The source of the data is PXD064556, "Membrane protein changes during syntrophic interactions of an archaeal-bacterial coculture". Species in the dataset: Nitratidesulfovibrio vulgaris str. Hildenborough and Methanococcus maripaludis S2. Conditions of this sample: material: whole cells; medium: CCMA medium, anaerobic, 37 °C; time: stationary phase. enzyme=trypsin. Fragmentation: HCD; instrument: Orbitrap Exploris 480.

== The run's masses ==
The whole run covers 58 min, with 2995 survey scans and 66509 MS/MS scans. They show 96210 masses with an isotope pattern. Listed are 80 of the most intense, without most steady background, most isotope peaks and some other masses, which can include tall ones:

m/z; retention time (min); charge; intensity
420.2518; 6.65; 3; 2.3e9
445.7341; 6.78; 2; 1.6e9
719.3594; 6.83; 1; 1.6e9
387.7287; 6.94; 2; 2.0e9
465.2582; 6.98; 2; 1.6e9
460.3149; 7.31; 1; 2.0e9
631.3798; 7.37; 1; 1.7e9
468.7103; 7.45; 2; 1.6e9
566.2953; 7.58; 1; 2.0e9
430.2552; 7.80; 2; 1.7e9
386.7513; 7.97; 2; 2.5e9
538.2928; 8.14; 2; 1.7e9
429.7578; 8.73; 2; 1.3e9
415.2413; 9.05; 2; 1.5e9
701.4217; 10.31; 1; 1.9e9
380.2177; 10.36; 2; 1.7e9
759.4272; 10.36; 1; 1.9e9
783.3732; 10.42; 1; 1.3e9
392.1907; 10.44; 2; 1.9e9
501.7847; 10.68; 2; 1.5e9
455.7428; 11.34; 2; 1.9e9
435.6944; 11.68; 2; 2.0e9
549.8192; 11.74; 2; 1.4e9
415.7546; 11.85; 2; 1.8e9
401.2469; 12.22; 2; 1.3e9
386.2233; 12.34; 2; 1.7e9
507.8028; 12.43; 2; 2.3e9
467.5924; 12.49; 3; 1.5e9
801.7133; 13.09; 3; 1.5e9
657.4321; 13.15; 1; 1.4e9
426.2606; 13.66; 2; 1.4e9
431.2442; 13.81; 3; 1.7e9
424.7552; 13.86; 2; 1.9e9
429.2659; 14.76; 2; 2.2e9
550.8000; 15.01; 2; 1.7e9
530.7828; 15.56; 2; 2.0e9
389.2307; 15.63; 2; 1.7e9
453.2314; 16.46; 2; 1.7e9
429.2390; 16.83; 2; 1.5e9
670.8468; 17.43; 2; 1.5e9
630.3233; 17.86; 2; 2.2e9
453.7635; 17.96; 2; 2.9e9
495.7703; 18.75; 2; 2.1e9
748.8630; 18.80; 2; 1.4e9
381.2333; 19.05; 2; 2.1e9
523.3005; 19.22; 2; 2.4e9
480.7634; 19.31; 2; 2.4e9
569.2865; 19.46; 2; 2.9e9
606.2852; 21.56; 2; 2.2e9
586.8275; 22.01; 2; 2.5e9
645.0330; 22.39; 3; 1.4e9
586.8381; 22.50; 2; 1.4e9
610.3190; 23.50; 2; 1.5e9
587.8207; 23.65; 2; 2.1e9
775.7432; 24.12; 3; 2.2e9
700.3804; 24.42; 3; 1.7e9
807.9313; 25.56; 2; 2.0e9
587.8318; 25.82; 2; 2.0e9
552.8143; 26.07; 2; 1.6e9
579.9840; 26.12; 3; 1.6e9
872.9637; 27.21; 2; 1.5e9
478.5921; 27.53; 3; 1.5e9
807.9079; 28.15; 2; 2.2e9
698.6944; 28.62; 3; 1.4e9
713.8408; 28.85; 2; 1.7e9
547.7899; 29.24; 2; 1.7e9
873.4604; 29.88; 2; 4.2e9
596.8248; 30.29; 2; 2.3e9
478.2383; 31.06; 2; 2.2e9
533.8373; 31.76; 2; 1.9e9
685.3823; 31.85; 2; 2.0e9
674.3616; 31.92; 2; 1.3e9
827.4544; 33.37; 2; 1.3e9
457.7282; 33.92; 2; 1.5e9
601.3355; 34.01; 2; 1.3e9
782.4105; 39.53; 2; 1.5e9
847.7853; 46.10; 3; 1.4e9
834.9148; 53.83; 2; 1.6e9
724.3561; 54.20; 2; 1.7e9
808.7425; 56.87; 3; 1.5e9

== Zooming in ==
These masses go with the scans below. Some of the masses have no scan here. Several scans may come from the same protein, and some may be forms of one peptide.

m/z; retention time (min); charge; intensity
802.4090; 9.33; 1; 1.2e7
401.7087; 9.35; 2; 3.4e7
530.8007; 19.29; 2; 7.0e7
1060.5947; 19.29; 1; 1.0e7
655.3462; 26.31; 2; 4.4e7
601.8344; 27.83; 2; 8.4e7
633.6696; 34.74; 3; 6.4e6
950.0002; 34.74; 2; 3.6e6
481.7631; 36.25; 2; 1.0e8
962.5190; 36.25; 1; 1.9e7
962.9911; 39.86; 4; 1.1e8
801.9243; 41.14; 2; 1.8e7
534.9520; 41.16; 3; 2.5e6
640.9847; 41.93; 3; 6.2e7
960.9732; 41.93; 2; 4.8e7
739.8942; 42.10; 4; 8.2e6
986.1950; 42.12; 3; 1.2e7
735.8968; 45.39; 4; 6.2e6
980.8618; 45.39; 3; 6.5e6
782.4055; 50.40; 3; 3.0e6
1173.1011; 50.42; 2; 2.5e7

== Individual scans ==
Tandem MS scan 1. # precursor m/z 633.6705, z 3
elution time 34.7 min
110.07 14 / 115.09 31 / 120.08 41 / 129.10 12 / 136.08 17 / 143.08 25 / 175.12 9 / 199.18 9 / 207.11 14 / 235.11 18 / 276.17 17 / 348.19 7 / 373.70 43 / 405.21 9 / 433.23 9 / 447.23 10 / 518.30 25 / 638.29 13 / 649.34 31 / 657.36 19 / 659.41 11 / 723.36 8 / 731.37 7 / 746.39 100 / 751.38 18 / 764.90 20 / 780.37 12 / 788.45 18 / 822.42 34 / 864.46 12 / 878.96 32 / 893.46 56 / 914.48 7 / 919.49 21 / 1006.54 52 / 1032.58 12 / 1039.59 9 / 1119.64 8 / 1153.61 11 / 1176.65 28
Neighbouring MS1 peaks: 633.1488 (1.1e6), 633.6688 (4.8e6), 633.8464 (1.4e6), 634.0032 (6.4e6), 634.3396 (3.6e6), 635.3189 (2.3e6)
Leading candidate: AALDSGAHGIIFPMIETR
Est. probability: 0.99
Protein: HPCH/HPAI aldolase family protein (DVU_0343, Q72F71, Nitratidesulfovibrio vulgaris)
Ions assigned: 175.12 is y1 +R; 276.17 is y2 +T; 405.21 is y3 +E; 518.30 is y4 +I; 649.34 is y5 +M; 746.39 is y6 +P; 373.70 is y6^2; 1119.64 is y9 +IIF; 1176.65 is y10 +G; 657.36 is y11^2 +H; 764.90 is y14^2 +SGA; 822.42 is y15^2 +D; 878.96 is y16^2 +L; 914.48 is y17^2 +A; 143.08 is b2 +AA; 780.37 is b9; 893.46 is b10 +I; 447.23 is b10^2; 1006.54 is b11 +I; 1153.61 is b12 +F; 115.09 is a2; 110.07 is H immonium; 120.08 is F immonium

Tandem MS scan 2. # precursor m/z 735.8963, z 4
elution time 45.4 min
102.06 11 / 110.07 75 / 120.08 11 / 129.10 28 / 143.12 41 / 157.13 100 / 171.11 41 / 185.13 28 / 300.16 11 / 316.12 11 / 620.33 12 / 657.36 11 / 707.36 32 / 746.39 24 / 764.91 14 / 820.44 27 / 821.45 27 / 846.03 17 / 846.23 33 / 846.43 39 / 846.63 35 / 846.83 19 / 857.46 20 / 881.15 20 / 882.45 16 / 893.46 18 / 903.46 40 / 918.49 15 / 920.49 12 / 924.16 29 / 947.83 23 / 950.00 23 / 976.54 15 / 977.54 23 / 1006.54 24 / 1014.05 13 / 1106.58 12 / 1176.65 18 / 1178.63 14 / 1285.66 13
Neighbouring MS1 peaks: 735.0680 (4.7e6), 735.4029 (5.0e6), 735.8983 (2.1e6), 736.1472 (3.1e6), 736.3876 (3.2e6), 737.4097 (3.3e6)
Against scan 1, this peptide measures about 1041.57 Da heavier. The peaks in common include that scan's y6, y10, y11^2 and y14^2.
Leading candidate: VAEATLTDIKAALDSGAHGIIFPMIETR
Est. probability: 0.90
Protein: HPCH/HPAI aldolase family protein (DVU_0343, Q72F71, Nitratidesulfovibrio vulgaris)
Ions assigned: 746.39 is y6; 893.46 is y7 +F; 1006.54 is y8 +I; 1176.65 is y10 +GI; 657.36 is y11^2 +H; 764.91 is y14^2 +SGA; 950.00 is y18^2; 1014.05 is y19^2 +K; 1178.63 is y22^2 +TDI; 857.46 is y24^3 +TL; 881.15 is y25^3 +A; 924.16 is y26^3 +E; 947.83 is y27^3 +A; 171.11 is b2 +VA; 300.16 is b3 +E; 143.12 is a2; 157.13 is AL-CO internal; 185.13 is AL internal; 102.06 is E immonium; 110.07 is H immonium; 120.08 is F immonium
Another precursor seems to contribute: LKELADVESIEGVISSLDGTK, charge 3, m/z 735.07; its peaks: 620.33 is y6; 707.36 is y7; 820.44 is y8; 976.54 is y10

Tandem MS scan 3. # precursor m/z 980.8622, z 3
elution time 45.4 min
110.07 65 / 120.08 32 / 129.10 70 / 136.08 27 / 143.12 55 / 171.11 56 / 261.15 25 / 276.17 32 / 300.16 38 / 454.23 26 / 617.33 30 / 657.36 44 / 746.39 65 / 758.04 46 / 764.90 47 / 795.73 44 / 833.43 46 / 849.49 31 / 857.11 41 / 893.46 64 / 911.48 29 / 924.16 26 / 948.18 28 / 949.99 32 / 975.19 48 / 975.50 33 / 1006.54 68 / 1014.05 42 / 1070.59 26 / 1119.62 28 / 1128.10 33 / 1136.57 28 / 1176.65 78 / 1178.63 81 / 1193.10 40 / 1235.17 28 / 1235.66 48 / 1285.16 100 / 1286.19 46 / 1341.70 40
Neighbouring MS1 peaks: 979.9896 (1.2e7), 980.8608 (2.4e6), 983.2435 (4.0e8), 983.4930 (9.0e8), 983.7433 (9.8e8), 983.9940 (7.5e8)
The same neutral mass as scan 2, in a different charge state and at about the same time. The peaks in common include scan 2's y8, y10, y11^2, y14^2, y18^2, y19^2, y22^2 and y26^3.
Leading candidate: VAEATLTDIKAALDSGAHGIIFPMIETR
Est. probability: 0.99
Protein: HPCH/HPAI aldolase family protein (DVU_0343, Q72F71, Nitratidesulfovibrio vulgaris)
Ions assigned: 276.17 is y2 +TR; 746.39 is y6; 893.46 is y7 +F; 1006.54 is y8 +I; 1119.62 is y9 +I; 1176.65 is y10 +G; 657.36 is y11^2 +H; 764.90 is y14^2 +SGA; 949.99 is y18^2; 1014.05 is y19^2 +K; 1070.59 is y20^2 +I; 1128.10 is y21^2 +D; 1178.63 is y22^2 +T; 1235.17 is y23^2 +L; 924.16 is y26^3 +EAT; 171.11 is b2 +VA; 300.16 is b3 +E; 911.48 is b19^2; 454.23 is b5-H2O; 143.12 is a2; 975.19 is prec-NH3^3; 110.07 is H immonium; 120.08 is F immonium; 1235.66 is y23^2+i

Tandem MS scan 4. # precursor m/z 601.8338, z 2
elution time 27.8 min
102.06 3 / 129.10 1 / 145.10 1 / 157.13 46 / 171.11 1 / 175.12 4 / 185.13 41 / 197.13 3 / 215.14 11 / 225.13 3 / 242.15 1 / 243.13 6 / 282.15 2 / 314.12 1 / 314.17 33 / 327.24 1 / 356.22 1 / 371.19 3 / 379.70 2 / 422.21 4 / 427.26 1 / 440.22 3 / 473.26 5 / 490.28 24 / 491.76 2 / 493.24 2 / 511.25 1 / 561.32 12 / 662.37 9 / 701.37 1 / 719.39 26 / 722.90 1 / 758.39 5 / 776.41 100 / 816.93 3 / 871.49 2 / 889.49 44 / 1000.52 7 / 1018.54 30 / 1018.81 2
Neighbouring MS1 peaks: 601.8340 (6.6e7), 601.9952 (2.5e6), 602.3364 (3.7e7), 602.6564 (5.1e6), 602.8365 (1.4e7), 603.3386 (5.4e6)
Leading candidate: AIELGGTAPFAR
Est. probability: 0.99
Protein: HPCH/HPAI aldolase family protein (DVU_0343, Q72F71, Nitratidesulfovibrio vulgaris)
Ions assigned: 175.12 is y1 +R; 490.28 is y4 +PFA; 561.32 is y5 +A; 662.37 is y6 +T; 719.39 is y7 +G; 776.41 is y8 +G; 889.49 is y9 +L; 1018.54 is y10 +E; 185.13 is b2 +AI; 314.17 is b3 +E; 427.26 is b4 +L; 473.26 is y4-NH3; 701.37 is y7-H2O; 758.39 is y8-H2O; 379.70 is y8-H2O^2; 871.49 is y9-H2O; 1000.52 is y10-H2O; 157.13 is a2; 171.11 is LG internal; 215.14 is IE-CO internal; 225.13 is IE-H2O internal; 243.13 is IE internal; 356.22 is IEL internal; 102.06 is E immonium

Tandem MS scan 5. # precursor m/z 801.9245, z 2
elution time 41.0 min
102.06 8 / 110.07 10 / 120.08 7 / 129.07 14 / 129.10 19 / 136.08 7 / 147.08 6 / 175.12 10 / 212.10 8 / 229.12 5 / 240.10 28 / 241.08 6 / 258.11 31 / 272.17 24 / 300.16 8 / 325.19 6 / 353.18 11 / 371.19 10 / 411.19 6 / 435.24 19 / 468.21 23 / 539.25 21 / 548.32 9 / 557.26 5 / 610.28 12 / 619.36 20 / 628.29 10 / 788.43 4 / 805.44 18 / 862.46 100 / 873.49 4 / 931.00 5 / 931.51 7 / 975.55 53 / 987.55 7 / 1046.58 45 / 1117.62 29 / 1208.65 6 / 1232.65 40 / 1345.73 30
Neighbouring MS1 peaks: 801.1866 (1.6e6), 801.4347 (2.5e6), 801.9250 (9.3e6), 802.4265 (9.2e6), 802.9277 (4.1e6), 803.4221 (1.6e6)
Leading candidate: EQLDAAIGWALYPR
Est. probability: 0.99
Protein: HPCH/HPAI aldolase family protein (DVU_0343, Q72F71, Nitratidesulfovibrio vulgaris)
Ions assigned: 175.12 is y1 +R; 272.17 is y2 +P; 435.24 is y3 +Y; 548.32 is y4 +L; 619.36 is y5 +A; 805.44 is y6 +W; 862.46 is y7 +G; 975.55 is y8 +I; 1046.58 is y9 +A; 1117.62 is y10 +A; 1232.65 is y11 +D; 1345.73 is y12 +L; 258.11 is b2 +EQ; 371.19 is b3 +L; 557.26 is b5 +DA; 628.29 is b6 +A; 240.10 is b2-H2O; 241.08 is b2-NH3; 353.18 is b3-H2O; 468.21 is b4-H2O; 539.25 is b5-H2O; 610.28 is b6-H2O; 102.06 is a1; 229.12 is LD internal; 300.16 is LDA internal; 136.08 is Y immonium

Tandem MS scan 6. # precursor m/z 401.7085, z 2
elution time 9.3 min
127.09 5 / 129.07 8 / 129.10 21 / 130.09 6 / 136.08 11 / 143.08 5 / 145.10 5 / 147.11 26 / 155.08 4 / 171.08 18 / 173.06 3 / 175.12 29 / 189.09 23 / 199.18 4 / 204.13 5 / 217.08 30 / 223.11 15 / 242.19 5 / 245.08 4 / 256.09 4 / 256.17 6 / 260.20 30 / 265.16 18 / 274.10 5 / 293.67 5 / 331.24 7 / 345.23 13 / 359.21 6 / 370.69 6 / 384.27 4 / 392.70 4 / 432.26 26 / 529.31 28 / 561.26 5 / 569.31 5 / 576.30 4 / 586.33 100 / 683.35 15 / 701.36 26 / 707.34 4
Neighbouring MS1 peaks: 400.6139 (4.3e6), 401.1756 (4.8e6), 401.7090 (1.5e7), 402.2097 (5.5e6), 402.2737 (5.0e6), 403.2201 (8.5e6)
Leading candidate: TDGPSGIR
Est. probability: 0.99
Protein: HPCH/HPAI aldolase family protein (DVU_0343, Q72F71, Nitratidesulfovibrio vulgaris)
Ions assigned: 175.12 is y1 +R; 345.23 is y3 +GI; 432.26 is y4 +S; 529.31 is y5 +P; 265.16 is y5^2; 586.33 is y6 +G; 293.67 is y6^2; 701.36 is y7 +D; 217.08 is b2 +TD; 274.10 is b3 +G; 569.31 is y6-NH3; 683.35 is y7-H2O; 256.09 is b3-H2O; 189.09 is a2; 392.70 is prec-H2O^2; 127.09 is GP-CO internal; 155.08 is GP internal; 173.06 is DG internal

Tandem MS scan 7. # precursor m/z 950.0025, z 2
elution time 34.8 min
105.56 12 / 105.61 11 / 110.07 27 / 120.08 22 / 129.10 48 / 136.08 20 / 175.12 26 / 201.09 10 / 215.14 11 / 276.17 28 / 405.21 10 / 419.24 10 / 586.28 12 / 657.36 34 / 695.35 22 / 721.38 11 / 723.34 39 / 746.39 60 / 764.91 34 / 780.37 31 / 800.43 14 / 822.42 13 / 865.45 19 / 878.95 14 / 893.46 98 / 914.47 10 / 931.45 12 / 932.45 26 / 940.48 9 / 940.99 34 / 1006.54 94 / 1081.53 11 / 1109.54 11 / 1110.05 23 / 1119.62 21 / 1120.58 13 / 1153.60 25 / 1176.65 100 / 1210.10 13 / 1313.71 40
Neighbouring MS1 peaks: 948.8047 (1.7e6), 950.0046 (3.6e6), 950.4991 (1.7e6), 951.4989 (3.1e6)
The same neutral mass as scan 1, at another charge and at about the same time. Recurring here: scan 1's y6, y9, y10, y11^2, y14^2, y15^2, y16^2 and y17^2.
Leading candidate: AALDSGAHGIIFPMIETR
Est. probability: 0.99
Protein: HPCH/HPAI aldolase family protein (DVU_0343, Q72F71, Nitratidesulfovibrio vulgaris)
Ions assigned: 175.12 is y1 +R; 276.17 is y2 +T; 405.21 is y3 +E; 746.39 is y6 +PMI; 1119.62 is y9 +IIF; 1176.65 is y10 +G; 1313.71 is y11 +H; 657.36 is y11^2; 721.38 is y13^2 +GA; 764.91 is y14^2 +S; 822.42 is y15^2 +D; 878.95 is y16^2 +L; 914.47 is y17^2 +A; 586.28 is b7; 723.34 is b8 +H; 780.37 is b9 +G; 893.46 is b10 +I; 1006.54 is b11 +I; 1153.60 is b12 +F; 695.35 is a8; 865.45 is a10; 940.99 is prec-H2O^2; 110.07 is H immonium; 120.08 is F immonium

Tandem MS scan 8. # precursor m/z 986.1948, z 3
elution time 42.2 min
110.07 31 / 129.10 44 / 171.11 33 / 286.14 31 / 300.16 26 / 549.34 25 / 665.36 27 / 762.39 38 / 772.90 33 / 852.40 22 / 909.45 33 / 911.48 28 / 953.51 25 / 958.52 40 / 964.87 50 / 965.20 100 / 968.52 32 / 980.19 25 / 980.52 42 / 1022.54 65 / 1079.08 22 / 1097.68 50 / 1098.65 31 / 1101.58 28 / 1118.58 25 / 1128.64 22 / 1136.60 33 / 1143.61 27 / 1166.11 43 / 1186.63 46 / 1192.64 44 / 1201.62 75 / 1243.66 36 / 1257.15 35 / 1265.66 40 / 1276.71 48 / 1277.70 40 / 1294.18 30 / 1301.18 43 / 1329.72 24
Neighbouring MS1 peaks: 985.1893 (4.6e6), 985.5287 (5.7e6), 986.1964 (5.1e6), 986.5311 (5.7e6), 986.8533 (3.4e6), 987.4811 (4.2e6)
Compared with scan 3, this peptide measures about 16.00 Da heavier. The peaks in common include scan 3's b2, b3 and b19^2. Shifted by that mass, divided by the ion's charge: that scan's y6 to 762.39, y7 to 909.45, y8 to 1022.54, y10 to 1192.64, y11^2 to 665.36.
Leading candidate: VAEATLTDIKAALDSGAHGIIFPM(ox)IETR
Est. probability: 0.90
Protein: HPCH/HPAI aldolase family protein (DVU_0343, Q72F71, Nitratidesulfovibrio vulgaris)
Ions assigned: 762.39 is y6; 909.45 is y7 +F; 1022.54 is y8 +I; 1192.64 is y10 +GI; 1329.72 is y11 +H; 665.36 is y11^2; 772.90 is y14^2 +SGA; 1186.63 is y22^2; 171.11 is b2 +VA; 300.16 is b3 +E; 911.48 is b19^2; 1118.58 is y9-NH3; 964.87 is prec-CH4SO^3; 980.19 is prec-H2O^3; 980.52 is prec-NH3^3; 110.07 is H immonium; 965.20 is prec-CH4SO^3+i

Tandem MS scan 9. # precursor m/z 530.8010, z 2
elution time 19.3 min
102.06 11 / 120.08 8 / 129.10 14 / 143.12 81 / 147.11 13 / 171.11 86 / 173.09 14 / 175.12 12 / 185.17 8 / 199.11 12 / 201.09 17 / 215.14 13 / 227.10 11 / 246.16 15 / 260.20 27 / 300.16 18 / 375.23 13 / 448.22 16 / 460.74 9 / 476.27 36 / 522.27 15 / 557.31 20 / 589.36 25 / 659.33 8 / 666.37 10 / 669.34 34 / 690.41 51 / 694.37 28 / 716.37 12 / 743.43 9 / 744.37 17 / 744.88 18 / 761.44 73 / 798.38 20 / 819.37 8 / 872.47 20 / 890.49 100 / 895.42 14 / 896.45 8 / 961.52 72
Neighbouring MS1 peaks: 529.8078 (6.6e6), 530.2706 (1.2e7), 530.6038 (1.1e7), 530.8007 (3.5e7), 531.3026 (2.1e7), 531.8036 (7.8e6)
Leading candidate: VAEATLTDIK
Est. probability: 0.99
Protein: HPCH/HPAI aldolase family protein (DVU_0343, Q72F71, Nitratidesulfovibrio vulgaris)
Ions assigned: 147.11 is y1 +K; 260.20 is y2 +I; 375.23 is y3 +D; 476.27 is y4 +T; 589.36 is y5 +L; 690.41 is y6 +T; 761.44 is y7 +A; 890.49 is y8 +E; 961.52 is y9 +A; 171.11 is b2 +VA; 300.16 is b3 +E; 129.10 is y1-H2O; 743.43 is y7-H2O; 872.47 is y8-H2O; 143.12 is a2; 173.09 is AT internal; 201.09 is AE internal; 215.14 is TL internal; 102.06 is E immonium
Another precursor seems to contribute: TGLERHPEFFEAR, charge 3, m/z 530.27; its peaks: 175.12 is y1; 246.16 is y2; 522.27 is y4; 557.31 is b5; 669.34 is y5; 694.37 is b6; 798.38 is y6

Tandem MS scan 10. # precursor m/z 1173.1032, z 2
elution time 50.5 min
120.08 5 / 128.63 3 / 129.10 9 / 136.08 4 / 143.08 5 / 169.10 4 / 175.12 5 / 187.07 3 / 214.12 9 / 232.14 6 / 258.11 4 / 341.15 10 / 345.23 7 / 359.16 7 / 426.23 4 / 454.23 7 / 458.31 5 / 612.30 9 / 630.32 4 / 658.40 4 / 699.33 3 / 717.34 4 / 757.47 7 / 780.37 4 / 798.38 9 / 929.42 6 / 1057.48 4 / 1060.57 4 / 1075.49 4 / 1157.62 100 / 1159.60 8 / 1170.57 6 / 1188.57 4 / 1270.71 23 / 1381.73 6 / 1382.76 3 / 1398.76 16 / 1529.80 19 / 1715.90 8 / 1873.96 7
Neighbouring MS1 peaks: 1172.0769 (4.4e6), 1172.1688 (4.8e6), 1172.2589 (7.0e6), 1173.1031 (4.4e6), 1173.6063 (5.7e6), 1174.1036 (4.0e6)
Leading candidate: GEATIGTWMQLPSTDVAEILGR
Est. probability: 0.99
Protein: HPCH/HPAI aldolase family protein (DVU_0343, Q72F71, Nitratidesulfovibrio vulgaris)
Ions assigned: 175.12 is y1 +R; 232.14 is y2 +G; 345.23 is y3 +L; 458.31 is y4 +I; 658.40 is y6 +AE; 757.47 is y7 +V; 1060.57 is y10 +STD; 1157.62 is y11 +P; 1270.71 is y12 +L; 1398.76 is y13 +Q; 1529.80 is y14 +M; 1715.90 is y15 +W; 1873.96 is y17 +GT; 187.07 is b2 +GE; 258.11 is b3 +A; 359.16 is b4 +T; 630.32 is b7 +IGT; 1075.49 is b10 +WMQ; 1188.57 is b11 +L; 1381.73 is y13-NH3; 341.15 is b4-H2O; 454.23 is b5-H2O; 612.30 is b7-H2O; 798.38 is b8-H2O; 929.42 is b9-H2O; 1057.48 is b10-H2O; 1170.57 is b11-H2O; 426.23 is QLPS internal

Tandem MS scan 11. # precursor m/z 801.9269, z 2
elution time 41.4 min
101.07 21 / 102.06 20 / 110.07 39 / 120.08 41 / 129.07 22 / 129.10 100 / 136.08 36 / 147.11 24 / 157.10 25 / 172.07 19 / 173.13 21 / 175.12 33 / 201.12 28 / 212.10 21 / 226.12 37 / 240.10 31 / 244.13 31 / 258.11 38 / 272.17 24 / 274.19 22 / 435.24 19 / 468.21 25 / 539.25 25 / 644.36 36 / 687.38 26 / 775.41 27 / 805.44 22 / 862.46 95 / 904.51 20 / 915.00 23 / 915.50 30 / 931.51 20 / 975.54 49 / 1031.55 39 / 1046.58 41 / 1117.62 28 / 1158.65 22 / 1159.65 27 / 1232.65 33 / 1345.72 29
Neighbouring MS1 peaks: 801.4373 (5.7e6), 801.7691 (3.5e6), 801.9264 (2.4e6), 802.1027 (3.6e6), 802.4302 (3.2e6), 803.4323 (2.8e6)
The same precursor as scan 5 and at about the same time. Recurring here: scan 5's y3, y6, y7, y8, y9, y10, y11 and y12.
Leading candidate: EQLDAAIGWALYPR
Est. probability: 0.99
Protein: HPCH/HPAI aldolase family protein (DVU_0343, Q72F71, Nitratidesulfovibrio vulgaris)
Ions assigned: 175.12 is y1 +R; 272.17 is y2 +P; 435.24 is y3 +Y; 805.44 is y6 +WAL; 862.46 is y7 +G; 975.54 is y8 +I; 1046.58 is y9 +A; 1117.62 is y10 +A; 1232.65 is y11 +D; 1345.72 is y12 +L; 258.11 is b2 +EQ; 240.10 is b2-H2O; 468.21 is b4-H2O; 539.25 is b5-H2O; 102.06 is a1; 101.07 is Q immonium; 136.08 is Y immonium

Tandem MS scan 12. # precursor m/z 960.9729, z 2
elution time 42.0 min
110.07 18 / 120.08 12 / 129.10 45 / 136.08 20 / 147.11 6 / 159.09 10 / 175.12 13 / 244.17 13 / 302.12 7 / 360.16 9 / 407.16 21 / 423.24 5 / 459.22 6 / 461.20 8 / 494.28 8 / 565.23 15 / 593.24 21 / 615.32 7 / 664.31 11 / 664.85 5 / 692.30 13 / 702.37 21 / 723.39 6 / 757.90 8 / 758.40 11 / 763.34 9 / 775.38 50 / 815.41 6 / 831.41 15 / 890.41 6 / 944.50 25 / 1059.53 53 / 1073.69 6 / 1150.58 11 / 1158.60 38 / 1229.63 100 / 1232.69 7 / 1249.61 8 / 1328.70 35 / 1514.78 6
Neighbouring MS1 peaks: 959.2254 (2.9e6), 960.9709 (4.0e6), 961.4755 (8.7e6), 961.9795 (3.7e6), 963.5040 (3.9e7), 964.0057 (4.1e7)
Leading candidate: AGYDWVAVDLEHAAFTR
Est. probability: 0.99
Protein: HPCH/HPAI aldolase family protein (DVU_0343, Q72F71, Nitratidesulfovibrio vulgaris)
Ions assigned: 175.12 is y1 +R; 423.24 is y3 +FT; 494.28 is y4 +A; 702.37 is y6 +HA; 831.41 is y7 +E; 944.50 is y8 +L; 1059.53 is y9 +D; 1158.60 is y10 +V; 1229.63 is y11 +A; 615.32 is y11^2; 1328.70 is y12 +V; 664.85 is y12^2; 1514.78 is y13 +W; 757.90 is y13^2; 815.41 is y14^2 +D; 407.16 is b4; 593.24 is b5 +W; 692.30 is b6 +V; 763.34 is b7 +A; 664.31 is a6; 302.12 is DW internal; 110.07 is H immonium; 120.08 is F immonium; 136.08 is Y immonium; 159.09 is W immonium; 758.40 is y13^2+i

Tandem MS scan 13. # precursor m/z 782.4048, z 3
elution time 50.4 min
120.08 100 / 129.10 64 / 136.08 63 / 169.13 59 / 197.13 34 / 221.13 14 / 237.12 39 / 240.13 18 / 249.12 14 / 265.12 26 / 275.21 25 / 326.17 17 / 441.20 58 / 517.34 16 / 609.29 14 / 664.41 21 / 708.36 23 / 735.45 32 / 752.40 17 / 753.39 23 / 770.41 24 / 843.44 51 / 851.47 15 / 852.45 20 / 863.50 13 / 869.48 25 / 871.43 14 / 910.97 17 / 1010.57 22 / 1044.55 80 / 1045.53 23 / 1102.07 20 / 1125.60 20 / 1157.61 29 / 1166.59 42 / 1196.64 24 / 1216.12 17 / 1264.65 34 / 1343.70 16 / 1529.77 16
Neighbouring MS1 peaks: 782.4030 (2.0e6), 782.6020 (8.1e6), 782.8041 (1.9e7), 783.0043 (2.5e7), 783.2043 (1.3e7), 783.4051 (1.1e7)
Leading candidate: GEATIGTWMQLPSTDVAEILGR
Est. probability: 0.55
Runners-up: SDEFIKSKLENSDVTIYPMK picked at isotope +1, 0.10; something unlisted, 0.35
Different peptides fit this precursor.
Protein: HPCH/HPAI aldolase family protein (DVU_0343, Q72F71, Nitratidesulfovibrio vulgaris), if the peptide is right
Ions assigned (best match): 1157.61 is y11; 1529.77 is y14 +MQL; 1044.55 is y19^2
Another precursor seems to contribute: QKDPSTLVFTYTPVEDPAVYKDAFADFQAFLEKK, charge 5, m/z 782.60; its peaks: 275.21 is y2; 517.34 is y4; 770.41 is b7; 863.50 is y7; 869.48 is b8; 1010.57 is y8; 1125.60 is y9; 1196.64 is y10; 1343.70 is y11

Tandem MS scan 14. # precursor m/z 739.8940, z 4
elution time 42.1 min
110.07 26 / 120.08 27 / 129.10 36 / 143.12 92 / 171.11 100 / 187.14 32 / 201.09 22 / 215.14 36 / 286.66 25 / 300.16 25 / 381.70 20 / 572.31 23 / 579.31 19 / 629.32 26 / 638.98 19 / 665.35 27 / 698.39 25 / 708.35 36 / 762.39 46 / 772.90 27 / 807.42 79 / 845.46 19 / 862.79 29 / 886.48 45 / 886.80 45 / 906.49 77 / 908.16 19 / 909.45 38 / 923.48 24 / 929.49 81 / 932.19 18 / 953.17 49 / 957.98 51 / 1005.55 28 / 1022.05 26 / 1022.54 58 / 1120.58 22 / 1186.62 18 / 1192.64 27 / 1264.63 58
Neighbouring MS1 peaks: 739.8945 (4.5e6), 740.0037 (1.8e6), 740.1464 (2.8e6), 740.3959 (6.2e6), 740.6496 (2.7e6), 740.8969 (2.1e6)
Same neutral mass as scan 8, at another charge and at about the same time. Shared peaks include scan 8's b3, y6, y7, y8, y10, y11^2, y14^2 and y22^2.
Leading candidate: VAEATLTDIKAALDSGAHGIIFPM(ox)IETR
Est. probability: 0.90
Protein: HPCH/HPAI aldolase family protein (DVU_0343, Q72F71, Nitratidesulfovibrio vulgaris)
Ions assigned: 762.39 is y6; 381.70 is y6^2; 909.45 is y7 +F; 1022.54 is y8 +I; 1192.64 is y10 +GI; 665.35 is y11^2 +H; 772.90 is y14^2 +SGA; 957.98 is y18^2; 1022.05 is y19^2 +K; 1186.62 is y22^2 +TDI; 862.79 is y24^3 +TL; 886.48 is y25^3 +A; 929.49 is y26^3 +E; 953.17 is y27^3 +A; 171.11 is b2 +VA; 300.16 is b3 +E; 698.39 is y6-CH4SO; 845.46 is y7-CH4SO; 143.12 is a2; 187.14 is TL-CO internal; 201.09 is AE internal; 215.14 is TL internal; 110.07 is H immonium; 120.08 is F immonium

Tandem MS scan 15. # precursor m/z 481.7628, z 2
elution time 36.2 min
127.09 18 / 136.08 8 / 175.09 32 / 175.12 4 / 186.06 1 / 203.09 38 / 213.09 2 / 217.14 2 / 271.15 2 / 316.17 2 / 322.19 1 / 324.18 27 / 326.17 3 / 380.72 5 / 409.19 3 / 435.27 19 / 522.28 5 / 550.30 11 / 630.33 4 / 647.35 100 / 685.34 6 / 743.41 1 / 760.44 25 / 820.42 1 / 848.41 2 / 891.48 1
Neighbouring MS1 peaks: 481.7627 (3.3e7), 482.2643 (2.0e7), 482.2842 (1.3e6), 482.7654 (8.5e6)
Leading candidate: AMLPDLFR
Est. probability: 0.99
Protein: HPCH/HPAI aldolase family protein (DVU_0343, Q72F71, Nitratidesulfovibrio vulgaris)
Ions assigned: 175.12 is y1 +R; 322.19 is y2 +F; 435.27 is y3 +L; 550.30 is y4 +D; 647.35 is y5 +P; 324.18 is y5^2; 760.44 is y6 +L; 380.72 is y6^2; 891.48 is y7 +M; 203.09 is b2 +AM; 316.17 is b3 +L; 630.33 is y5-NH3; 743.41 is y6-NH3; 175.09 is a2; 213.09 is PD internal; 326.17 is LPD internal

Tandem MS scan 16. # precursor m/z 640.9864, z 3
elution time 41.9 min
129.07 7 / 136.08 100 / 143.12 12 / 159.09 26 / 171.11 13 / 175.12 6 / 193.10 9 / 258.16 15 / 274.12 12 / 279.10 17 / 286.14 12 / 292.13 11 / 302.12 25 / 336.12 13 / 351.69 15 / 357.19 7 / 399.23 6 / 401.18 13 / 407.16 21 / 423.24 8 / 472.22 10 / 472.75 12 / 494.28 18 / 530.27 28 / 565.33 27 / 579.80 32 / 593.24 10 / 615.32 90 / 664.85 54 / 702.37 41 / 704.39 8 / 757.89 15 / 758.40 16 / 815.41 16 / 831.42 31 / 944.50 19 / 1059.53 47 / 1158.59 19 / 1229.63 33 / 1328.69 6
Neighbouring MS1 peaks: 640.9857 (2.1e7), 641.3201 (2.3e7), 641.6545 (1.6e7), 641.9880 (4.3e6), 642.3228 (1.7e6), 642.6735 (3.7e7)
The same neutral mass as scan 12, at another charge and at about the same time. The peaks in common include scan 12's y9, y10, y11, y11^2, y12, y12^2, y13^2 and y14^2.
Leading candidate: AGYDWVAVDLEHAAFTR
Est. probability: 0.99
Protein: HPCH/HPAI aldolase family protein (DVU_0343, Q72F71, Nitratidesulfovibrio vulgaris)
Ions assigned: 175.12 is y1 +R; 423.24 is y3 +FT; 494.28 is y4 +A; 702.37 is y6 +HA; 351.69 is y6^2; 831.42 is y7 +E; 944.50 is y8 +L; 472.75 is y8^2; 1059.53 is y9 +D; 530.27 is y9^2; 1158.59 is y10 +V; 579.80 is y10^2; 1229.63 is y11 +A; 615.32 is y11^2; 1328.69 is y12 +V; 664.85 is y12^2; 757.89 is y13^2 +W; 815.41 is y14^2 +D; 129.07 is b2 +AG; 292.13 is b3 +Y; 407.16 is b4 +D; 593.24 is b5 +W; 274.12 is b3-H2O; 143.12 is VA-CO internal; 171.11 is VA internal; 279.10 is YD internal; 286.14 is AVD internal; 302.12 is DW internal; 336.12 is GYD internal; 357.19 is WVA internal; 399.23 is AVDL internal; 401.18 is DWV internal; 472.22 is DWVA internal; 136.08 is Y immonium; 159.09 is W immonium; 758.40 is y13^2+i

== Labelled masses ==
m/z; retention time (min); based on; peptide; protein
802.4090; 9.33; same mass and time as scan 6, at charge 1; TDGPSGIR; HPCH/HPAI aldolase family protein (Q72F71)
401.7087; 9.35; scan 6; TDGPSGIR; HPCH/HPAI aldolase family protein (Q72F71)
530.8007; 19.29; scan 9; VAEATLTDIK; HPCH/HPAI aldolase family protein (Q72F71)
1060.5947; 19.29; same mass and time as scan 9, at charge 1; VAEATLTDIK; HPCH/HPAI aldolase family protein (Q72F71)
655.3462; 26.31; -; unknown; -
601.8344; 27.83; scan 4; AIELGGTAPFAR; HPCH/HPAI aldolase family protein (Q72F71)
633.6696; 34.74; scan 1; AALDSGAHGIIFPMIETR; HPCH/HPAI aldolase family protein (Q72F71)
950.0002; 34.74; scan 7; AALDSGAHGIIFPMIETR; HPCH/HPAI aldolase family protein (Q72F71)
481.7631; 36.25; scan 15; AMLPDLFR; HPCH/HPAI aldolase family protein (Q72F71)
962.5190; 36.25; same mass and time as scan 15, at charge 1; AMLPDLFR; HPCH/HPAI aldolase family protein (Q72F71)
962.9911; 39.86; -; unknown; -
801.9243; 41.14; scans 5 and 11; EQLDAAIGWALYPR; HPCH/HPAI aldolase family protein (Q72F71)
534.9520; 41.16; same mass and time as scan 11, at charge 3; EQLDAAIGWALYPR; HPCH/HPAI aldolase family protein (Q72F71)
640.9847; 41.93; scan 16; AGYDWVAVDLEHAAFTR; HPCH/HPAI aldolase family protein (Q72F71)
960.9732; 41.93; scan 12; AGYDWVAVDLEHAAFTR; HPCH/HPAI aldolase family protein (Q72F71)
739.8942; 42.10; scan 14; VAEATLTDIKAALDSGAHGIIFPM(ox)IETR; HPCH/HPAI aldolase family protein (Q72F71)
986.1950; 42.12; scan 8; VAEATLTDIKAALDSGAHGIIFPM(ox)IETR; HPCH/HPAI aldolase family protein (Q72F71)
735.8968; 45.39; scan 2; VAEATLTDIKAALDSGAHGIIFPMIETR; HPCH/HPAI aldolase family protein (Q72F71)
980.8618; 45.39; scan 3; VAEATLTDIKAALDSGAHGIIFPMIETR; HPCH/HPAI aldolase family protein (Q72F71)
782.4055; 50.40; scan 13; GEATIGTWMQLPSTDVAEILGR (uncertain); HPCH/HPAI aldolase family protein (Q72F71), if the peptide is right
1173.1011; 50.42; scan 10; GEATIGTWMQLPSTDVAEILGR; HPCH/HPAI aldolase family protein (Q72F71)

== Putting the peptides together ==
- Scans 1, 2, 3, 4, 5, 6, 7, 8, 9, 10, 11, 12, 14, 15 and 16: 9 peptides of HPCH/HPAI aldolase family protein (DVU_0343, Q72F71, Nitratidesulfovibrio vulgaris). These scans cover residues 14-122 of its 260 residues. Scan 13 may belong here too.